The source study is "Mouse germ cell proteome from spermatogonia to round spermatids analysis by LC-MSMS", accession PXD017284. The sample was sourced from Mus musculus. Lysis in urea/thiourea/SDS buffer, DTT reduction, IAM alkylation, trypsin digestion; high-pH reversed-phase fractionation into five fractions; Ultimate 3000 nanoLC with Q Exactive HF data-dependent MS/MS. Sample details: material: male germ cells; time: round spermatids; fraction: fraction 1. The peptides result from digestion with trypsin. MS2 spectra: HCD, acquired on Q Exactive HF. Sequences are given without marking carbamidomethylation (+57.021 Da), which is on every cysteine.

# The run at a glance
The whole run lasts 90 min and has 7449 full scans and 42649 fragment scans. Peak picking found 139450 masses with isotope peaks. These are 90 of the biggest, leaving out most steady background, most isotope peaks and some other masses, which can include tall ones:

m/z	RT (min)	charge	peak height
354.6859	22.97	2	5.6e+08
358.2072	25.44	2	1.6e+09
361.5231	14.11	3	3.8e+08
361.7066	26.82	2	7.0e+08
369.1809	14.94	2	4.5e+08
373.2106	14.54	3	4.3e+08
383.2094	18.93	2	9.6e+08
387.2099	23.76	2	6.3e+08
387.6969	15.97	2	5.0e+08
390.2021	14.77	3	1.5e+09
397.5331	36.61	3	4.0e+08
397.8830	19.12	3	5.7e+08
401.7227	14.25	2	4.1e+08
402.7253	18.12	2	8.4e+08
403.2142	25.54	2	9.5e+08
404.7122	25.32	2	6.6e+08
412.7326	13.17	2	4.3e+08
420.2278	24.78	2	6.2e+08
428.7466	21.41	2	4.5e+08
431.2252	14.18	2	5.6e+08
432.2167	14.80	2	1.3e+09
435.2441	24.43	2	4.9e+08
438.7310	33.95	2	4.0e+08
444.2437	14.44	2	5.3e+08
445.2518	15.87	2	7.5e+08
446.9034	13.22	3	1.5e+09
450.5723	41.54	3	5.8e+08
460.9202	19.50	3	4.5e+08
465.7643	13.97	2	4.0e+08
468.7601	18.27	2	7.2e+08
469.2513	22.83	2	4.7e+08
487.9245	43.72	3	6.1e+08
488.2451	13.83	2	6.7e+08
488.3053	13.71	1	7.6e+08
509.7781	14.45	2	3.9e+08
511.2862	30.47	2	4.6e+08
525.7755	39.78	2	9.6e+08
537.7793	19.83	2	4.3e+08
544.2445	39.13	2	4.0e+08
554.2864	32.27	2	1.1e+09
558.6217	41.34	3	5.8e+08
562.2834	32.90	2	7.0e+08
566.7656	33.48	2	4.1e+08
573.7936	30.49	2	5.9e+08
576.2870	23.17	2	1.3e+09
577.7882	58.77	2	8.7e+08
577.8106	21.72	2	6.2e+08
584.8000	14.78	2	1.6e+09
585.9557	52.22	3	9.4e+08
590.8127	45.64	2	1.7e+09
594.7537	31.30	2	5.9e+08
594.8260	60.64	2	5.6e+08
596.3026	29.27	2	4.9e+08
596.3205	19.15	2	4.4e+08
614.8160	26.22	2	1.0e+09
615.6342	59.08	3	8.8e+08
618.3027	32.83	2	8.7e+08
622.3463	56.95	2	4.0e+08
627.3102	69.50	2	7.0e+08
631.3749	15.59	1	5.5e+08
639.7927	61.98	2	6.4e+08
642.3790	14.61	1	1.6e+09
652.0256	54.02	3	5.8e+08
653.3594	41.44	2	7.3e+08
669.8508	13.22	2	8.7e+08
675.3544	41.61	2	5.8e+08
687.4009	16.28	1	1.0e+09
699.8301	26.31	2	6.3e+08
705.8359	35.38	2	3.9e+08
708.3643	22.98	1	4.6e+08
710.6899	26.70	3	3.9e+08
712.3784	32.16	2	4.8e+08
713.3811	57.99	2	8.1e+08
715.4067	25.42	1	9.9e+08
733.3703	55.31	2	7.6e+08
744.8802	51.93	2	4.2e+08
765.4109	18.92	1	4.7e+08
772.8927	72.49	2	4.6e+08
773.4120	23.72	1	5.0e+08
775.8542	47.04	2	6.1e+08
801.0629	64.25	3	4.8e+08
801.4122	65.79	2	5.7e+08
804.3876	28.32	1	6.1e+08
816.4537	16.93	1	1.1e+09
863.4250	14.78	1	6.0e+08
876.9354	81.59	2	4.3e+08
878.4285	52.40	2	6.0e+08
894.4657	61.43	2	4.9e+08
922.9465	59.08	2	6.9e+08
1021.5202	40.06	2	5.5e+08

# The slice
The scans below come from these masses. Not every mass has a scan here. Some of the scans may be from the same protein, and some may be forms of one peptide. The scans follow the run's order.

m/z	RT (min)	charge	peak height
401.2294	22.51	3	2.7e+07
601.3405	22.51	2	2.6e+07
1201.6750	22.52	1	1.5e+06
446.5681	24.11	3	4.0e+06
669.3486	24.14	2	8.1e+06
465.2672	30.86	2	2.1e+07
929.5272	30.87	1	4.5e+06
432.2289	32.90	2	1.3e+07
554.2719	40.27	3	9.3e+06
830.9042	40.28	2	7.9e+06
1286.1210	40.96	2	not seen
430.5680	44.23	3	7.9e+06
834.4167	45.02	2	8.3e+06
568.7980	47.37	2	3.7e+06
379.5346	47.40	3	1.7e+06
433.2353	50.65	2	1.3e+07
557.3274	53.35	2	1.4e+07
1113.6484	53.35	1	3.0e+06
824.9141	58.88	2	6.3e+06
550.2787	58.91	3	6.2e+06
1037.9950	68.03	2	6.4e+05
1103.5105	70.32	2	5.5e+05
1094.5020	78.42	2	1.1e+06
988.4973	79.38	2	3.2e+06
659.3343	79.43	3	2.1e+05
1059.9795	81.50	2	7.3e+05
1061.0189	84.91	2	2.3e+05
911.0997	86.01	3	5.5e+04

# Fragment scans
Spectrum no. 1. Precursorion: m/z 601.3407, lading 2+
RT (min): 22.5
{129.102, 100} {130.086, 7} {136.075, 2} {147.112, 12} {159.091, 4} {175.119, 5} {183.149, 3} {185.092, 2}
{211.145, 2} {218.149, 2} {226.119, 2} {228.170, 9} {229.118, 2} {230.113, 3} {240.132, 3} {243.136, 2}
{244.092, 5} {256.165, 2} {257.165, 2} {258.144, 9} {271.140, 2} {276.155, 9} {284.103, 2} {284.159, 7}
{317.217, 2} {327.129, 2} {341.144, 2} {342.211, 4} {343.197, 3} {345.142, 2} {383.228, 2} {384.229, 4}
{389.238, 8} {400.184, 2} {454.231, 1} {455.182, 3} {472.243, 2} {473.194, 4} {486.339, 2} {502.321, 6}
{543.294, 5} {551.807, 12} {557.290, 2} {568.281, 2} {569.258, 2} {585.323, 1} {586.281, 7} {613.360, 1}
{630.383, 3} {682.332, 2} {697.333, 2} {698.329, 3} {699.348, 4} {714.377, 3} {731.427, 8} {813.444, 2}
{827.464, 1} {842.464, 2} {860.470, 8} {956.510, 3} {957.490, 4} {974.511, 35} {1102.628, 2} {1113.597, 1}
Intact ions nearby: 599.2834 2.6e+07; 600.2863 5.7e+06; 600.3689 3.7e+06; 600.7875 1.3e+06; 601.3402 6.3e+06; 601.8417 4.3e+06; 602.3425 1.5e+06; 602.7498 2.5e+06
Peak assignments: y1 +K = 147.11; y2 +E = 276.16; y3 +L = 389.24; y4 +L = 502.32; y5 +Q = 630.38; y6 +T = 731.43; y7 +E = 860.47; y8 +N = 974.51; y9(2+) +K = 551.81; b2 +VK = 228.17; b3 +N = 342.21; b7 = 813.44; y1-H2O = 129.10; y1-NH3 = 130.09; y2-H2O = 258.14; y7-H2O = 842.46; y8-H2O = 956.51; y8-NH3 = 957.49; y9-NH3(2+) = 543.29; b2-NH3 = 211.15; b4-NH3 = 454.23; internal-TQ = 230.11; internal-NE = 244.09; internal-NET-H2O = 327.13; internal-TQL = 343.20; internal-NET = 345.14; internal-NETQ = 473.19
Peptide call: VKNETQLLEK (0.99)

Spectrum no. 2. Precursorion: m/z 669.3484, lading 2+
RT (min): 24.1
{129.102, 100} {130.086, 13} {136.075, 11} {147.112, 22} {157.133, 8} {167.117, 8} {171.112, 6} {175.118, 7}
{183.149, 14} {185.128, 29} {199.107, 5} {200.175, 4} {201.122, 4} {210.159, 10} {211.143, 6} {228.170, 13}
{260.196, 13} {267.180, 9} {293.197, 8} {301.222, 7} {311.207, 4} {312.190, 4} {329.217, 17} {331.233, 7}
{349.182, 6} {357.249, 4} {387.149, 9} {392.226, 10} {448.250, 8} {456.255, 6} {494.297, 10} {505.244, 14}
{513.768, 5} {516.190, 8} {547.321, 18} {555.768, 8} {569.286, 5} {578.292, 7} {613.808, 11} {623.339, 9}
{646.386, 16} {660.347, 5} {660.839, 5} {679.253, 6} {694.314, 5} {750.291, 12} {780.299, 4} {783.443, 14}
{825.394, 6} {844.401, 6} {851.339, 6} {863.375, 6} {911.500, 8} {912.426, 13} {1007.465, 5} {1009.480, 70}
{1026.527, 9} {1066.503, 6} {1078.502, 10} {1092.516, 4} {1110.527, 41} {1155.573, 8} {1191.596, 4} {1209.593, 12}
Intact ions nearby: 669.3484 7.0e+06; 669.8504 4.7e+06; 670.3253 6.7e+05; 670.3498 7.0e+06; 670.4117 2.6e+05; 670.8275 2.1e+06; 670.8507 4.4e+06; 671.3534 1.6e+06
Peak assignments: y1 +K = 147.11; y2 +L = 260.20; y3 +A = 331.23; y4 +Y = 494.30; y5 +E = 623.34; y7 +SD = 825.39; y8 +S = 912.43; y9 +P = 1009.48; y9(2+) = 505.24; y10 +T = 1110.53; y10(2+) = 555.77; y11 +V = 1209.59; b2 +KV = 228.17; b3 +T = 329.22; b8 = 844.40; b9 +Y = 1007.47; b10 +A = 1078.50; b11 +L = 1191.60; y1-H2O = 129.10; y1-NH3 = 130.09; y10-H2O = 1092.52; b2-H2O = 210.16; b2-NH3 = 211.14; b3-H2O = 311.21; b3-NH3 = 312.19; b7-H2O(2+) = 349.18; a2 = 200.18; a3 = 301.22; precursor-H2O(2+) = 660.35; precursor-NH3(2+) = 660.84; internal-AL-CO = 157.13; internal-TP-CO = 171.11; internal-AL = 185.13; internal-TP = 199.11; internal-VT = 201.12; internal-PSSD = 387.15; internal-PSSDE = 516.19; internal-PSSDEY = 679.25; imm Y = 136.08
Peptide call: KVTPSSDEYALK (0.99)

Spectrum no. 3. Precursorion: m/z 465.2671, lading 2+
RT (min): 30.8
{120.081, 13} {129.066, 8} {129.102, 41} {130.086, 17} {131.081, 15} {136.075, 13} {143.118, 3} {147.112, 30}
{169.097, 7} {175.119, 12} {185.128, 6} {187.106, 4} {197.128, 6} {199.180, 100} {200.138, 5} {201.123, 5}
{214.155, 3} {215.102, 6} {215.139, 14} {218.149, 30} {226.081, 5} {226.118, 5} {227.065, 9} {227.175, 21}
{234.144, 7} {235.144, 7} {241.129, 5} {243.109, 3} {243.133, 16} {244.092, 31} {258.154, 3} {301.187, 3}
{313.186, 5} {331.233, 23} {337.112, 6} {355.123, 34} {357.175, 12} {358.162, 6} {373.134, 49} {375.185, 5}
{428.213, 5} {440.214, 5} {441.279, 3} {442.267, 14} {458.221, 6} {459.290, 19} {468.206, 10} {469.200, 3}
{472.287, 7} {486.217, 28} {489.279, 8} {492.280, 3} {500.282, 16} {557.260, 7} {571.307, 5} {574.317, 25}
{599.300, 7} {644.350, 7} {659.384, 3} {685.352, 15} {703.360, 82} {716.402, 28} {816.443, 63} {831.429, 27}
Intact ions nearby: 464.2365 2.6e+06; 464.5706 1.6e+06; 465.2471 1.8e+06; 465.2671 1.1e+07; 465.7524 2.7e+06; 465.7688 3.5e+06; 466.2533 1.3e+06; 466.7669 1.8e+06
Peak assignments: y1 +K = 147.11; y2 +A = 218.15; y3 +L = 331.23; y4 +Q = 459.29; y5 +D = 574.32; y6 +E = 703.36; y7 +L = 816.44; b2 +IL = 227.18; b5 +EDQ = 599.30; y1-H2O = 129.10; y1-NH3 = 130.09; y2-H2O = 200.14; y2-NH3 = 201.12; y4-H2O = 441.28; y4-NH3 = 442.27; y6-H2O = 685.35; a2 = 199.18; a5 = 571.31; internal-LA = 185.13; internal-LE-CO = 215.14; internal-LE = 243.13; internal-DQ = 244.09; internal-QLA = 313.19; internal-EDQ-H2O = 355.12; internal-DQL = 357.18; internal-LED = 358.16; internal-EDQ = 373.13; internal-DQLA = 428.21; internal-LEDQ = 486.22
Peptide call: ILEDQLAK (0.99)

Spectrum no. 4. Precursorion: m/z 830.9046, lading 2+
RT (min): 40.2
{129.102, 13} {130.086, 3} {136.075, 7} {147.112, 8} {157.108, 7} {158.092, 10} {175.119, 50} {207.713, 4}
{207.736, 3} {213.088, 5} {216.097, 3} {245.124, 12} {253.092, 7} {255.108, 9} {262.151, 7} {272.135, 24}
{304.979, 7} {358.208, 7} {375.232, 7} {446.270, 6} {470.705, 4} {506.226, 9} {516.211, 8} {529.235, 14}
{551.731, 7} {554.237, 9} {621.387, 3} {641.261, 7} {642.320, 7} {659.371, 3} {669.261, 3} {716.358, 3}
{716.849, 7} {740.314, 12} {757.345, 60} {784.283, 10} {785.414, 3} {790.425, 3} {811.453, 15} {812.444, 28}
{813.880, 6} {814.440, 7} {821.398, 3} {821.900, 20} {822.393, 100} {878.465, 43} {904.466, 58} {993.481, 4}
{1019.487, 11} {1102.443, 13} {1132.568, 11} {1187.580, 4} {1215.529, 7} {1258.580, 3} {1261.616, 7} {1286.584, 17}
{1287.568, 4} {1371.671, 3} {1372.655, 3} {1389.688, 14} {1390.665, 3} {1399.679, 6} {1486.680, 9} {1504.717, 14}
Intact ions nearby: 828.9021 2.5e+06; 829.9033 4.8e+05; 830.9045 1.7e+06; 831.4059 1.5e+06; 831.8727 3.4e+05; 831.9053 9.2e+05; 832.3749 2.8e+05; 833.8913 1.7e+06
Peak assignments: y1 +R = 175.12; y2 +S = 262.15; y3 +L = 375.23; y4 +A = 446.27; y7 +CAL = 790.43; y8 +N = 904.47; y9 +D = 1019.49; y10 +I = 1132.57; y11 +E = 1261.62; y12 +Q = 1389.69; y13 +D = 1504.72; b2 +RD = 272.14; b4 +QE = 529.24; b5 +I = 642.32; b6 +D = 757.35; b8(2+) +NC = 516.21; b9 +A = 1102.44; b9(2+) = 551.73; b10 +L = 1215.53; b11 +A = 1286.58; b12 +L = 1399.68; b13 +S = 1486.68; y1-H2O = 157.11; y1-NH3 = 158.09; y2-NH3 = 245.12; y3-NH3 = 358.21; y12-H2O = 1371.67; y12-NH3 = 1372.66; b2-NH3 = 255.11; b6-NH3 = 740.31; a11 = 1258.58; precursor-H2O(2+) = 821.90; precursor-NH3(2+) = 822.39
Peptide call: RDQEIDNCALALSR (0.99)

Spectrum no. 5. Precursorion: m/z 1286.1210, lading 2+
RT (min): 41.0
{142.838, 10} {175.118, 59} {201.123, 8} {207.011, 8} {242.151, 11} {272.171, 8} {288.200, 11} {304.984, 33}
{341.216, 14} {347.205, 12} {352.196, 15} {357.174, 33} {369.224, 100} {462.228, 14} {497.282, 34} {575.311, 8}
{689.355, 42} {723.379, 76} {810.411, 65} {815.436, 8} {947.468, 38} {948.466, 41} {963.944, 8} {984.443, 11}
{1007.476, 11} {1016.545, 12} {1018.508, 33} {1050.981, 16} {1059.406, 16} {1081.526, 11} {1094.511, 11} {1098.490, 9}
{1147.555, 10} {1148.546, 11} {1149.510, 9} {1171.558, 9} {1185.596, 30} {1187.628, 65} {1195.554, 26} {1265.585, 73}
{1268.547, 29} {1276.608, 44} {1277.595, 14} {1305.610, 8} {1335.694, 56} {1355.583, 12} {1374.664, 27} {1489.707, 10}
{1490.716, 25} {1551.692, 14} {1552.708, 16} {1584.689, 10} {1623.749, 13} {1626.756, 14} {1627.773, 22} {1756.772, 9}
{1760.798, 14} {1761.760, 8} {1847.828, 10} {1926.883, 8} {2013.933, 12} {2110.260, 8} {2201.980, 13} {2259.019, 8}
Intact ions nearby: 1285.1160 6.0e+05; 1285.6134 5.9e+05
Peak assignments: y1 +R = 175.12; y2 +P = 272.17; y3 +P = 369.22; y4 +Q = 497.28; y6 +PE = 723.38; y7 +S = 810.41; y8 +H = 947.47; y9 +A = 1018.51; y10 +E = 1147.56; y13 +DN(+0.98)L = 1490.72; y14 +H = 1627.77; y15 +E = 1756.77; y17 +GL = 1926.88; y17(2+) = 963.94; y18 +S = 2013.93; y18(2+) = 1007.48; y19(2+) +S = 1050.98; y21(2+) +QL = 1171.56; b3 +VEQ = 357.17; b11 = 1195.55; b14 +N(+0.98)LE = 1552.71; b15 +A = 1623.75; b16 +H = 1760.80; b17 +S = 1847.83; b20 +PEQ = 2201.98; y3-NH3 = 352.20; a2 = 201.12; precursor-H2O(2+) = 1276.61; internal-QL = 242.15; y8 iso1 = 948.47
Peptide call: VEQLSSGLEHDN(+0.98)LEAHSPEQPPR at M+1 (0.90)

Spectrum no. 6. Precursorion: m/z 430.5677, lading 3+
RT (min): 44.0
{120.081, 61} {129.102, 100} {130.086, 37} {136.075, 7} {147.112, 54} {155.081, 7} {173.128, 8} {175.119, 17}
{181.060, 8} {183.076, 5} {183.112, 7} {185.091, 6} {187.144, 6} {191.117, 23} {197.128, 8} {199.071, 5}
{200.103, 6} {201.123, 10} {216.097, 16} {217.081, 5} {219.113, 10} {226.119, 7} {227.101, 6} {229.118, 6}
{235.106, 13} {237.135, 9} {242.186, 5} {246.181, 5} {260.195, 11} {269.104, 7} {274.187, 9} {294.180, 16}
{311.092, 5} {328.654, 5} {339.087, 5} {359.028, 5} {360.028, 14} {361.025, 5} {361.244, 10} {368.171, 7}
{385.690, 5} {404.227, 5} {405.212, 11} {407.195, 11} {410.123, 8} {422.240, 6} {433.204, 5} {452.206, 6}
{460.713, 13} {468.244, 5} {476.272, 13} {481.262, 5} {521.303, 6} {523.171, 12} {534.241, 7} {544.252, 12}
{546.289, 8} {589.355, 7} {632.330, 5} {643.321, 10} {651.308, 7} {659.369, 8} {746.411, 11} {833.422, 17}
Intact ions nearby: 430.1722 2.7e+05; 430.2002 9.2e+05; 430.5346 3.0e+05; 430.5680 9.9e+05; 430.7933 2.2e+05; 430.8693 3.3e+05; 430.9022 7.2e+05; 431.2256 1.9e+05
Peak assignments: y1 +K = 147.11; y2 +L = 260.20; y3 +T = 361.24; y4 +D = 476.27; y5 +L = 589.36; y7 +DE = 833.42; y8(2+) +K = 481.26; b2 +SQ = 216.10; y1-H2O = 129.10; y1-NH3 = 130.09; y2-H2O = 242.19; b2-NH3 = 199.07
Peptide call: SQLKDELDTLK (0.99)

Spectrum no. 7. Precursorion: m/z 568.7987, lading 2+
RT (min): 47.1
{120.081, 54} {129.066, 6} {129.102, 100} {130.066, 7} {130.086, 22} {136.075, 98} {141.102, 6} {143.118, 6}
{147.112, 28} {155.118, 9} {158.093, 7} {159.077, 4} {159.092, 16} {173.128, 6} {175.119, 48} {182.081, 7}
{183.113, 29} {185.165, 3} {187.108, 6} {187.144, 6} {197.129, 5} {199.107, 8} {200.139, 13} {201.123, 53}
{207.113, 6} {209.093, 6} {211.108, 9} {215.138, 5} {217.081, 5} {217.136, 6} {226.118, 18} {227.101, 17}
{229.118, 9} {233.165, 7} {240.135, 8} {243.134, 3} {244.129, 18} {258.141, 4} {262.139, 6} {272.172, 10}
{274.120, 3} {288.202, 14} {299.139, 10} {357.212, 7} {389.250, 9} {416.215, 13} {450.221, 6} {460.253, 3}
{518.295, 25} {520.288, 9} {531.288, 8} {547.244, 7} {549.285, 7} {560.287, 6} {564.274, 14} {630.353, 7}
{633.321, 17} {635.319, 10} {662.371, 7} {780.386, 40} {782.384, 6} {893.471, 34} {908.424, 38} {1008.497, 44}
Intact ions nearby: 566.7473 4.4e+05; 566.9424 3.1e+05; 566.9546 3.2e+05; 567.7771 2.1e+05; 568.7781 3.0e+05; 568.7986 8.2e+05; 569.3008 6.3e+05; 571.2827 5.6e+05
Peak assignments: y1 +R = 175.12; y2 +L = 288.20; y3 +T = 389.25; y4 +E = 518.30; y5 +D = 633.32; y6 +F = 780.39; y7 +I = 893.47; y8 +D = 1008.50; b2 +KD = 244.13; b3 +I = 357.21; y1-NH3 = 158.09; b2-H2O = 226.12; b2-NH3 = 227.10; precursor-NH3(2+) = 560.29; imm F = 120.08
Peptide call: KDIFDETLR (0.99)

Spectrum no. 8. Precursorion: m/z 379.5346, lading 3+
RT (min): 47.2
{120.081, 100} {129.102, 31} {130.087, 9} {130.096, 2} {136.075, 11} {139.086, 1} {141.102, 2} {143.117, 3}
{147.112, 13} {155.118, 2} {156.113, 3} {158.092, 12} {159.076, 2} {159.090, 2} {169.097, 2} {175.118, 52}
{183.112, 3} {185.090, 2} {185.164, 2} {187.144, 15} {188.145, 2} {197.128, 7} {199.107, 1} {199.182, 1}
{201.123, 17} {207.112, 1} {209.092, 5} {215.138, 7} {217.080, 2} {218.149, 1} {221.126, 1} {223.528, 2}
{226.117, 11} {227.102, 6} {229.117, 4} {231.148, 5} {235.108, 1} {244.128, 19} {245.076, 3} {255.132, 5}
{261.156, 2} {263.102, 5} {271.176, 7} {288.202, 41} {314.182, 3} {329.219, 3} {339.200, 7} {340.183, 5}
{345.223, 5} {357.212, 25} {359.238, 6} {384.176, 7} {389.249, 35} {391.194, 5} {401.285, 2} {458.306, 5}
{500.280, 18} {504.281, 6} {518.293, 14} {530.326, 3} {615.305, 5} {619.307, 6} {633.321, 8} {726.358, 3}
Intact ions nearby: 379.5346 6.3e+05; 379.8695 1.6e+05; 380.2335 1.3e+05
The same neutral mass as scan 7, in a different charge state and at about the same time. Shared peaks include scan 7's b2, b3, y1, y2, y3, y4 and y5.
Peak assignments: y1 +R = 175.12; y2 +L = 288.20; y3 +T = 389.25; y4 +E = 518.29; y5 +D = 633.32; b2 +KD = 244.13; b3 +I = 357.21; b4 +F = 504.28; b5 +D = 619.31; y1-NH3 = 158.09; y2-NH3 = 271.18; y4-H2O = 500.28; y5-H2O = 615.31; b2-H2O = 226.12; b2-NH3 = 227.10; b3-H2O = 339.20; b3-NH3 = 340.18; a3 = 329.22; internal-TL-CO = 187.14; internal-TL-H2O = 197.13; internal-DI-CO = 201.12; internal-TL = 215.14; internal-DE-CO = 217.08; internal-DI = 229.12; internal-FD-CO = 235.11; internal-DE = 245.08; internal-FD = 263.10; imm F = 120.08
Peptide call: KDIFDETLR (0.99)

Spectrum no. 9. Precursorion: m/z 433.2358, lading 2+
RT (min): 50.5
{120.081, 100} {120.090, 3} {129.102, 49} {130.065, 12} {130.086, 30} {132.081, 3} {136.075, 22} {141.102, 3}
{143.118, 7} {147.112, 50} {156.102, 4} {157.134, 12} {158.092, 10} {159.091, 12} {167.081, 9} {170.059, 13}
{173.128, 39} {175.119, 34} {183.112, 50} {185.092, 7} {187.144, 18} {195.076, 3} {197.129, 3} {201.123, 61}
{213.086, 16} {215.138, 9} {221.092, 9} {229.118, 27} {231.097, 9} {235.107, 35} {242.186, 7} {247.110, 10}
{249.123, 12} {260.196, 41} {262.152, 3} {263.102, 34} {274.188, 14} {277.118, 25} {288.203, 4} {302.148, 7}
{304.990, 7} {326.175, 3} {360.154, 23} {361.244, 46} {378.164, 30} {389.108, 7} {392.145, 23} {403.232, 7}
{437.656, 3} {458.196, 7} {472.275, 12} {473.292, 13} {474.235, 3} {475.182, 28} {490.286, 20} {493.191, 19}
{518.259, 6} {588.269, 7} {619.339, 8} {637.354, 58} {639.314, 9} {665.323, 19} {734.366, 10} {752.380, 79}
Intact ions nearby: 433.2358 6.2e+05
Peak assignments: y1 +K = 147.11; y2 +L = 260.20; y3 +T = 361.24; y4 +E = 490.29; y5 +F = 637.35; y6 +D = 752.38; b2 +LD = 229.12; y1-H2O = 129.10; y1-NH3 = 130.09; y2-H2O = 242.19; y4-H2O = 472.28; y5-H2O = 619.34; y6-H2O = 734.37; b5-H2O = 588.27; a2 = 201.12; internal-TL-CO = 187.14; internal-TL-H2O = 197.13; internal-ET-H2O = 213.09; internal-TL = 215.14; internal-ET = 231.10; internal-DF-CO = 235.11; internal-FE-CO = 249.12; internal-DF = 263.10; internal-FE = 277.12; internal-FET-H2O = 360.15; internal-FET = 378.16; internal-DFE = 392.15; internal-DFET = 493.19; imm F = 120.08
Peptide call: LDFETLK (0.50); or IDFETLK (0.50)
Leucine and isoleucine cannot be told apart here.

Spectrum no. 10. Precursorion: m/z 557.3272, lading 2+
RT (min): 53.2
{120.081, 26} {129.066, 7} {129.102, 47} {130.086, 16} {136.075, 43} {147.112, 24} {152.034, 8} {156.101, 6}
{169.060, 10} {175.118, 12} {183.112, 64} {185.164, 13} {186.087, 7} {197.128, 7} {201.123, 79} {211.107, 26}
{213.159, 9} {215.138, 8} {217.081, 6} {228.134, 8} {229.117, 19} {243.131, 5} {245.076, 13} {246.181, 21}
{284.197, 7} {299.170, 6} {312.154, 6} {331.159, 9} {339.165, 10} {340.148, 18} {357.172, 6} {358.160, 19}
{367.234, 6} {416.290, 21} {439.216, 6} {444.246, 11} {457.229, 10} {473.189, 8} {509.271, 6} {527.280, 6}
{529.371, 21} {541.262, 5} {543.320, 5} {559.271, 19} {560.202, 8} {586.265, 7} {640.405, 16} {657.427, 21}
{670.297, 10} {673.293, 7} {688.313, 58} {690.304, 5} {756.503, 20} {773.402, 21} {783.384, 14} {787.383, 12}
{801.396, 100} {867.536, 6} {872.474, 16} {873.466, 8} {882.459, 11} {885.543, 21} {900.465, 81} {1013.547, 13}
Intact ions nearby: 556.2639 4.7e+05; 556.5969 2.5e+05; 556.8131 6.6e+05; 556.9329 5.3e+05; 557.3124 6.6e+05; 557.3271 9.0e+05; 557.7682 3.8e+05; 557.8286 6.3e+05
Peak assignments: y1 +K = 147.11; y2 +V = 246.18; y4 +GI = 416.29; y5 +L = 529.37; y6 +Q = 657.43; y7 +V = 756.50; y8 +E = 885.54; b2 +EV = 229.12; b3 +E = 358.16; b4 +V = 457.23; y1-H2O = 129.10; y1-NH3 = 130.09; y6-NH3 = 640.41; y8-H2O = 867.54; b2-H2O = 211.11; b3-H2O = 340.15; b4-H2O = 439.22; a2 = 201.12; internal-LGI = 284.20; internal-QLG = 299.17
Peptide call: EVEVQLGIVK (0.99)

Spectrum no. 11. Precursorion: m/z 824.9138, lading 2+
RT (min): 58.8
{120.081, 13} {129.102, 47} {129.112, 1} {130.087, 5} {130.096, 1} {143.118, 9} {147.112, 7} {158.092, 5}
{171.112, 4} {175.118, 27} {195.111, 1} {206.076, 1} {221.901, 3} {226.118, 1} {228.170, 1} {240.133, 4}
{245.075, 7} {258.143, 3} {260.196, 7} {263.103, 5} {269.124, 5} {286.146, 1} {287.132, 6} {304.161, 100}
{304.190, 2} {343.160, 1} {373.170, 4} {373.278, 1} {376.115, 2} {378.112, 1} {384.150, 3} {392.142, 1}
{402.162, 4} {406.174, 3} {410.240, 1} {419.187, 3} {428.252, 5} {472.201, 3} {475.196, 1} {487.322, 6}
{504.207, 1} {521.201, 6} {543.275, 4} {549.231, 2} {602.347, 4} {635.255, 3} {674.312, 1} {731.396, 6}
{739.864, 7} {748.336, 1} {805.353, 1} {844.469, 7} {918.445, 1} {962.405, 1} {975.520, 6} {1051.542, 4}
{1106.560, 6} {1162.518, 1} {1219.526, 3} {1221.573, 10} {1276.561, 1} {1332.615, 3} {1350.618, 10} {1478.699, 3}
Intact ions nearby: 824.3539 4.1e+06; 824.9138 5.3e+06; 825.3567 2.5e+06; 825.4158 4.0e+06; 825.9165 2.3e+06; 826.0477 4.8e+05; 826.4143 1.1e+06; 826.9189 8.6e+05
Peak assignments: y1 +K = 147.11; y2 +L = 260.20; y3 +L = 373.28; y4 +N = 487.32; y5 +D = 602.35; y6 +E = 731.40; y7 +I = 844.47; y8 +M = 975.52; y9 +M = 1106.56; y10 +D = 1221.57; y11 +E = 1350.62; y12 +K = 1478.70; y12(2+) = 739.86; b2 +AV = 171.11; b4 +KE = 428.25; b5 +D = 543.28; b6 +M = 674.31; b7 +M = 805.35; b8 +I = 918.45; b10 +ED = 1162.52; b11 +N = 1276.56; y1-H2O = 129.10; y1-NH3 = 130.09; y11-H2O = 1332.62; b4-H2O = 410.24; a2 = 143.12; internal-DNL = 343.16; internal-KED = 373.17; internal-EDM = 376.12; internal-DMM = 378.11; internal-IEDN = 472.20; internal-KEDM = 504.21
Peptide call: AVKEDMMIEDNLLK (0.99)

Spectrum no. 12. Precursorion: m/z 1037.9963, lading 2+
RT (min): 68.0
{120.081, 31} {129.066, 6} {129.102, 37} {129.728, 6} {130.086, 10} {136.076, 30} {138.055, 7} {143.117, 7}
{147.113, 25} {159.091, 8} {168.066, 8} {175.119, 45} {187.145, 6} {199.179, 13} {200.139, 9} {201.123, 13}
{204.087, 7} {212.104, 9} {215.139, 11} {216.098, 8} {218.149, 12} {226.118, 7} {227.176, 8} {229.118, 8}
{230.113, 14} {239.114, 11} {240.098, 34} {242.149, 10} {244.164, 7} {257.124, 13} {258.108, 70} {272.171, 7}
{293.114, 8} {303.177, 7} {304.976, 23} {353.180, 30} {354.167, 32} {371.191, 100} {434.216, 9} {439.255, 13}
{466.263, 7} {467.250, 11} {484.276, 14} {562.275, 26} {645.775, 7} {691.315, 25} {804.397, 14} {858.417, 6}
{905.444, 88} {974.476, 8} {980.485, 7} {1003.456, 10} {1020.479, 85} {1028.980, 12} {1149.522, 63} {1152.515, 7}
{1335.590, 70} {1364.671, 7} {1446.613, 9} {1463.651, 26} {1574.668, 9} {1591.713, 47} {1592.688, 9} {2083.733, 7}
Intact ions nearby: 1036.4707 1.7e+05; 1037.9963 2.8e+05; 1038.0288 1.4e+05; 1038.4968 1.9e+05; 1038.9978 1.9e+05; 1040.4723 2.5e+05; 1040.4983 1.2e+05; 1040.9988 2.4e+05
Peak assignments: y1 +R = 175.12; y2 +Q = 303.18; y3 +M = 434.22; y4 +Q = 562.28; y5 +E = 691.32; y6 +I = 804.40; y7 +T = 905.44; y8 +N(+0.98) = 1020.48; y9 +E = 1149.52; y10 +W = 1335.59; y11 +Q = 1463.65; y12 +Q = 1591.71; b2 +QE = 258.11; b3 +L = 371.19; b4 +I = 484.28; y8-NH3 = 1003.46; y11-NH3 = 1446.61; y12-NH3 = 1574.67; b2-H2O = 240.10; b3-H2O = 353.18; b3-NH3 = 354.17; b4-H2O = 466.26; b4-NH3 = 467.25; b9-H2O = 1152.52; a2 = 230.11; precursor-H2O(2+) = 1028.98; internal-TI-CO = 187.15; internal-LI-CO = 199.18; internal-TI = 215.14; internal-LI = 227.18; internal-IQ = 242.15; internal-QQ = 257.12; imm W = 159.09
Peptide call: QELIQQWEN(+0.98)TIEQMQR (0.99)

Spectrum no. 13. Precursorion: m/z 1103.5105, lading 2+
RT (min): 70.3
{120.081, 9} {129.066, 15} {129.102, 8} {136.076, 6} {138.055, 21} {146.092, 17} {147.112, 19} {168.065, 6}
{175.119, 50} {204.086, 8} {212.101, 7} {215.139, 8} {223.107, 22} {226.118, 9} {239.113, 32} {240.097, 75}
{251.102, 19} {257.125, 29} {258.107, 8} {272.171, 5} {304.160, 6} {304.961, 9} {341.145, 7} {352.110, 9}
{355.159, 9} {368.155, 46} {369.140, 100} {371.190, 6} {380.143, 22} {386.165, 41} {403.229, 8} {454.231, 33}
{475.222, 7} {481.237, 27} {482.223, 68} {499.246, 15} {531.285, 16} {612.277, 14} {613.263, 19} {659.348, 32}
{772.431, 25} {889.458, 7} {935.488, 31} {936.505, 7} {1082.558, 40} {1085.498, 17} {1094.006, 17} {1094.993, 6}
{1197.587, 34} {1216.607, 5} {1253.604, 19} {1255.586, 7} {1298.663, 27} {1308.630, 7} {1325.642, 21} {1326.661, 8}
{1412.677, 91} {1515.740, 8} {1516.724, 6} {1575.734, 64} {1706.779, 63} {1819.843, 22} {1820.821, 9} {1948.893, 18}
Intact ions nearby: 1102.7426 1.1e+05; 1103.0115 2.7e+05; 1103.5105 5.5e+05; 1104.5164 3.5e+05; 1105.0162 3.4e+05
Peak assignments: y1 +R = 175.12; y2 +E = 304.16; y3 +V = 403.23; y4 +Q = 531.29; y5 +Q = 659.35; y6 +I = 772.43; y7 +Y = 935.49; y8 +F = 1082.56; y9 +D = 1197.59; y10 +Q = 1325.64; y11 +S = 1412.68; y12 +Y = 1575.73; y13 +M = 1706.78; y14 +I = 1819.84; y15 +E = 1948.89; b2 +QQ = 257.13; b3 +E = 386.17; b4 +I = 499.25; y10-NH3 = 1308.63; b2-H2O = 239.11; b2-NH3 = 240.10; b3-H2O = 368.16; b3-NH3 = 369.14; b4-H2O = 481.24; b4-NH3 = 482.22; b5-H2O = 612.28; b5-NH3 = 613.26; precursor-H2O(2+) = 1094.01; internal-YS-CO = 223.11; internal-YS = 251.10; internal-QE = 258.11; internal-QEI = 371.19; imm F = 120.08; imm Y = 136.08
Peptide call: QQEIMYSQDFYIQQVER at M+1 (0.99)

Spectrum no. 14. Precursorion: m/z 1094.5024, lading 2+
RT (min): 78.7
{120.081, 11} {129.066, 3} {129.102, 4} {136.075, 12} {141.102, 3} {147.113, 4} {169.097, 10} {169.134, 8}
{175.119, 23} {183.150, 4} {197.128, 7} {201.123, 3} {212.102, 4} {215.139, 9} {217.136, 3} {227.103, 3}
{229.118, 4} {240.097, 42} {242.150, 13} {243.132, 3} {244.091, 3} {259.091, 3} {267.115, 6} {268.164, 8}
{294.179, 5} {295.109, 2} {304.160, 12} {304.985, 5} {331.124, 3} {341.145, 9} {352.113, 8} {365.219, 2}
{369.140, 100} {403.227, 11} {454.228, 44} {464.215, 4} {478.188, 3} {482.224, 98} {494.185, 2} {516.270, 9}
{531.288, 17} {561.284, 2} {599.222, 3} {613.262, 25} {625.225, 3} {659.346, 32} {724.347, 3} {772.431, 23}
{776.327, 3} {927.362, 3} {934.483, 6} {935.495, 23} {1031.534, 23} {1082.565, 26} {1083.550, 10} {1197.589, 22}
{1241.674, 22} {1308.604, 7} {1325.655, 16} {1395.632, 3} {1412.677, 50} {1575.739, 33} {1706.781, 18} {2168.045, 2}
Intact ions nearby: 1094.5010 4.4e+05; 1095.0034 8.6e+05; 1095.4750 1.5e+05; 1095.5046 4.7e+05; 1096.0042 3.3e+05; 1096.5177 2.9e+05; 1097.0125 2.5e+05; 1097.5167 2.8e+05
Peak assignments: y1 +R = 175.12; y2 +E = 304.16; y3 +V = 403.23; y4 +Q = 531.29; y5 +Q = 659.35; y6 +I = 772.43; y7 +Y = 935.50; y8 +F = 1082.57; y9 +D = 1197.59; y10 +Q = 1325.66; y11 +S = 1412.68; y12 +Y = 1575.74; y13 +M = 1706.78; b2 +(-17.03)-QQ = 240.10; b3 +E = 369.14; b4 +I = 482.22; b5 +M = 613.26; b6 +Y = 776.33; b3-NH3 = 352.11; b4-H2O = 464.22; a2 = 212.10; a3 = 341.15; a4 = 454.23; internal-VE-CO = 201.12; internal-EI-CO = 215.14; internal-VE = 229.12; internal-IQ = 242.15; internal-EI = 243.13; internal-QD = 244.09; internal-MY-CO = 267.12; internal-MY = 295.11; internal-SQD = 331.12; internal-YSQD = 494.19; imm F = 120.08; imm Y = 136.08
Peptide call: (-17.03)-QQEIMYSQDFYIQQVER (0.99)

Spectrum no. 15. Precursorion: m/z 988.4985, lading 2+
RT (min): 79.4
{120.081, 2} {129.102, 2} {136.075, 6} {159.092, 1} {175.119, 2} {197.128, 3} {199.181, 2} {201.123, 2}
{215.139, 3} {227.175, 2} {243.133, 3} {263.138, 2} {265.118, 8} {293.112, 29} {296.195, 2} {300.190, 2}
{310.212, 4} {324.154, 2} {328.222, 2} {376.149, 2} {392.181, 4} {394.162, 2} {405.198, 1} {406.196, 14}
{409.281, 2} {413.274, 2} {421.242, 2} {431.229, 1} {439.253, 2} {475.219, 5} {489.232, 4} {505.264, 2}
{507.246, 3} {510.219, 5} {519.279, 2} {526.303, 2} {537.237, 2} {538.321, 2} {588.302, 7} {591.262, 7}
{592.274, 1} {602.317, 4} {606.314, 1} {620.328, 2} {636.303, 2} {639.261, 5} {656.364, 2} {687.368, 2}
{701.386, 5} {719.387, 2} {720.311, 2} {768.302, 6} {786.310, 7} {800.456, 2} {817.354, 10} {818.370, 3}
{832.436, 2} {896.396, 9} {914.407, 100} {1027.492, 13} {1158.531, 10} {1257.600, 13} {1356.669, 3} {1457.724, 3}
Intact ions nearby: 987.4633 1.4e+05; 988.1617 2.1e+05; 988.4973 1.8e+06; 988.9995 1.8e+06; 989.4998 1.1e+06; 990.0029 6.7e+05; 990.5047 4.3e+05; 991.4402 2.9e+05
Peak assignments: y3 +EEK = 405.20; y5 +GE = 591.26; y7 +PE = 817.35; y8 +P = 914.41; y9 +L = 1027.49; y10 +M = 1158.53; y11 +V = 1257.60; y12 +V = 1356.67; y13 +T = 1457.72; b2 +YE = 293.11; b3 +I = 406.20; b4 +L = 519.28; b5 +T = 620.33; y1-H2O = 129.10; y8-H2O = 896.40; b5-H2O = 602.32; b6-H2O = 701.39; b7-H2O = 800.46; a2 = 265.12; internal-LT-H2O = 197.13; internal-IL-CO = 199.18; internal-TV = 201.12; internal-LT = 215.14; internal-IL = 227.18; internal-EI = 243.13; internal-TVV = 300.19; internal-ILT-H2O = 310.21; internal-PPE = 324.15; internal-ILT = 328.22; internal-LTVV = 413.27; internal-TVVM = 431.23; internal-PPEGE = 510.22; internal-PPEGEE = 639.26; imm Y = 136.08
Peptide call: YEILTVVMLPPEGEEEK (0.99)

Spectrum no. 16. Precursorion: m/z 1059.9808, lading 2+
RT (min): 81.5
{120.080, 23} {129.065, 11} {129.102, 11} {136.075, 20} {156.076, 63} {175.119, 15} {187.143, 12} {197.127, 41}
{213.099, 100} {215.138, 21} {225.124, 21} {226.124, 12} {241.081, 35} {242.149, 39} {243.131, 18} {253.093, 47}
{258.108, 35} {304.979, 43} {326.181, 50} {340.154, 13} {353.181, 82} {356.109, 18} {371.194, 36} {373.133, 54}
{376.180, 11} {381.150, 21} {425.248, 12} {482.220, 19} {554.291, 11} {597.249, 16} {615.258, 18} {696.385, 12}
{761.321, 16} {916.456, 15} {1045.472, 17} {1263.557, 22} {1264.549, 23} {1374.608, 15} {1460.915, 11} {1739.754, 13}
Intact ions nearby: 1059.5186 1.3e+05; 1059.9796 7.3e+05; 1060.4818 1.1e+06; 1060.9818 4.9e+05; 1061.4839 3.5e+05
Peak assignments: y1 +H = 156.08; y2 +G = 213.10; y3 +I = 326.18; y4 +V = 425.25; y5 +E = 554.29; y8 +NTF = 916.46; y11 +SME = 1263.56; b2 +EL = 243.13; b3 +Q = 371.19; b5 +ED = 615.26; y12-NH3 = 1374.61; b2-H2O = 225.12; b3-H2O = 353.18; b4-H2O = 482.22; b5-H2O = 597.25; a2 = 215.14; internal-LQ = 242.15; internal-QE = 258.11; internal-QED = 373.13; imm F = 120.08
Peptide call: ELQEDIQSMENTFEVIGH (0.99)

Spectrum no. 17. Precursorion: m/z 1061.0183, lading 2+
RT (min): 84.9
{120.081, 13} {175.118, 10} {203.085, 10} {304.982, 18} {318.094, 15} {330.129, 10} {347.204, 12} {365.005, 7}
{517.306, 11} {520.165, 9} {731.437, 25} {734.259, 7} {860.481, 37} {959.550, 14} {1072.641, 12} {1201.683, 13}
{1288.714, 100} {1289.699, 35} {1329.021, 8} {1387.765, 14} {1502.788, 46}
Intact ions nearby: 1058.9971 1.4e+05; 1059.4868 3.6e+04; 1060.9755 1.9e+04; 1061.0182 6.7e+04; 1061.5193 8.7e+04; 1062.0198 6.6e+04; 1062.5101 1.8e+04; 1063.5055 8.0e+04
Peak assignments: y1 +R = 175.12; y3 +TA = 347.20; y5 +AV = 517.31; y7 +TI = 731.44; y8 +E = 860.48; y9 +V = 959.55; y10 +L = 1072.64; y11 +E = 1201.68; y12 +S = 1288.71; y13 +V = 1387.77; y14 +D = 1502.79; b2 +MA = 203.09; b5 +SDD = 520.17; b7 +VD = 734.26; internal-SDD = 318.09; internal-DDV = 330.13
Peptide call: MASDDVDVSELVETIAVTAR (0.99)

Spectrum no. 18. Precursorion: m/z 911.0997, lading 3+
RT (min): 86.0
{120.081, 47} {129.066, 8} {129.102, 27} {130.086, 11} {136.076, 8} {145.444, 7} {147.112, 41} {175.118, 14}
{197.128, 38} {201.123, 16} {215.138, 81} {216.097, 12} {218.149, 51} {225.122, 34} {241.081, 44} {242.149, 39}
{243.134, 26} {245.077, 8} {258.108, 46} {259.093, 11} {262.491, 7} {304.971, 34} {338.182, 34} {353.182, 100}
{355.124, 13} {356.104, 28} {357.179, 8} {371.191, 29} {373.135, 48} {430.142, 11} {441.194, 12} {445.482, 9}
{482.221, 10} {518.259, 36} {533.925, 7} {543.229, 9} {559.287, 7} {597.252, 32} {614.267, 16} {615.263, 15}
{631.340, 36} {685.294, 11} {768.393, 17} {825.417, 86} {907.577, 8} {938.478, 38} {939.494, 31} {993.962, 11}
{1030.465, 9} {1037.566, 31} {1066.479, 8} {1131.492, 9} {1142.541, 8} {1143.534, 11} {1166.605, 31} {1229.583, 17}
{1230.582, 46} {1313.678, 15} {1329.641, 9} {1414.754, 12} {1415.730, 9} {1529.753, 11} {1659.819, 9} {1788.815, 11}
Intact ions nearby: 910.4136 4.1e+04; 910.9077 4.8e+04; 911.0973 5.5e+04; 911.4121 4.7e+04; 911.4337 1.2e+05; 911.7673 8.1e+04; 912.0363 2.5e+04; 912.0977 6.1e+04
Compared with scan 16, this peptide measures about 612.33 Da heavier. Shared peaks include that scan's b2, b3 and b5. Moved by the same mass: scan 16's y1 to 768.39 (y7 here), y2 to 825.42 (y8 here), y4 to 1037.57 (y10 here), y5 to 1166.61 (y11 here).
Peak assignments: y1 +K = 147.11; y2 +A = 218.15; y5 +ANN(+0.98) = 518.26; y6 +L = 631.34; y7 +H = 768.39; y8 +G = 825.42; y10 +VI = 1037.57; y11 +E = 1166.61; y12 +F = 1313.68; y13 +T = 1414.75; b2 +EL = 243.13; b3 +Q = 371.19; b5 +ED = 615.26; y1-H2O = 129.10; y1-NH3 = 130.09; y2-NH3 = 201.12; y18-NH3(2+) = 993.96; b2-H2O = 225.12; b3-H2O = 353.18; b4-H2O = 482.22; b5-H2O = 597.25; a2 = 215.14; internal-QS = 216.10; internal-LQ = 242.15; internal-ED = 245.08; internal-QE = 258.11; internal-QED-H2O = 355.12; internal-DIQ = 357.18; internal-QED = 373.14; imm F = 120.08
Peptide call: ELQEDIQSMENTFEVIGHLANN(+0.98)AK (0.90); or ELQEDIQSMENTFEVIGHLAN(+0.98)NAK (0.10)
Positional isomers that this scan does not fully resolve.

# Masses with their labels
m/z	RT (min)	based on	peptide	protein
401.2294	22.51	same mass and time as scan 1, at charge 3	VKNETQLLEK	Ccdc39
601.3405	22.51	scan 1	VKNETQLLEK	Ccdc39
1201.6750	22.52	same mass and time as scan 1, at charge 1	VKNETQLLEK	Ccdc39
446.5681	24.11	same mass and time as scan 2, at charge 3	KVTPSSDEYALK	Ccdc39
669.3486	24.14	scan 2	KVTPSSDEYALK	Ccdc39
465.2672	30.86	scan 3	ILEDQLAK	Ccdc39
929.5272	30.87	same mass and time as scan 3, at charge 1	ILEDQLAK	Ccdc39
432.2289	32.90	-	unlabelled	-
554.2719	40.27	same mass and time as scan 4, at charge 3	RDQEIDNCALALSR	Ccdc39
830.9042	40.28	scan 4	RDQEIDNCALALSR	Ccdc39
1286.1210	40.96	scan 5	VEQLSSGLEHDN(+0.98)LEAHSPEQPPR at M+1	Pdxdc1
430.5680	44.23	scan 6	SQLKDELDTLK	Ccdc39
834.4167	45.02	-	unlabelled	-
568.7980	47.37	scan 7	KDIFDETLR	Ccdc39
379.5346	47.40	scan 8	KDIFDETLR	Ccdc39
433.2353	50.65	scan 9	LDFETLK (I or L uncertain)	Ccdc39 (or a close relative)
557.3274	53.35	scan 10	EVEVQLGIVK	Ccdc39
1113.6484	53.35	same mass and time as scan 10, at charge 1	EVEVQLGIVK	Ccdc39
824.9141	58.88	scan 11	AVKEDMMIEDNLLK	Ccdc39
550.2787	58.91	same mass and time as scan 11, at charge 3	AVKEDMMIEDNLLK	Ccdc39
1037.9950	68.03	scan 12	QELIQQWEN(+0.98)TIEQMQR	Ccdc39
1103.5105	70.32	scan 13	QQEIMYSQDFYIQQVER at M+1	Ccdc39
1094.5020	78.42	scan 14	(-17.03)-QQEIMYSQDFYIQQVER	Ccdc39
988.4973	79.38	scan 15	YEILTVVMLPPEGEEEK	Ccdc39
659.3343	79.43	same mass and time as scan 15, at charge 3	YEILTVVMLPPEGEEEK	Ccdc39
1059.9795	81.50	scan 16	ELQEDIQSMENTFEVIGH	Ccdc39
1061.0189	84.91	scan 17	MASDDVDVSELVETIAVTAR	Pdxdc1
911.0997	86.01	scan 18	ELQEDIQSMENTFEVIGHLANN(+0.98)AK (site uncertain)	Ccdc39

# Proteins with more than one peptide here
- Scans 1, 2, 3, 4, 6, 7, 8, 9, 10, 11, 12, 13, 14, 15, 16 and 18: 14 peptides of Coiled-coil domain-containing protein 39 (Ccdc39, Q9D5Y1). These scans cover residues 26-33, 97-106, 221-250, 305-315, 337-345, 390-399, 440-463, 552-565, 642-658, 715-726 and 749-772 of its 937 residues. 1 of the peptides could also come from a close relative.
- Scans 5 and 17: 2 peptides of Pyridoxal-dependent decarboxylase domain-containing protein 1 (Pdxdc1, Q99K01). These scans cover residues 578-597 and 732-754 of its 787 residues.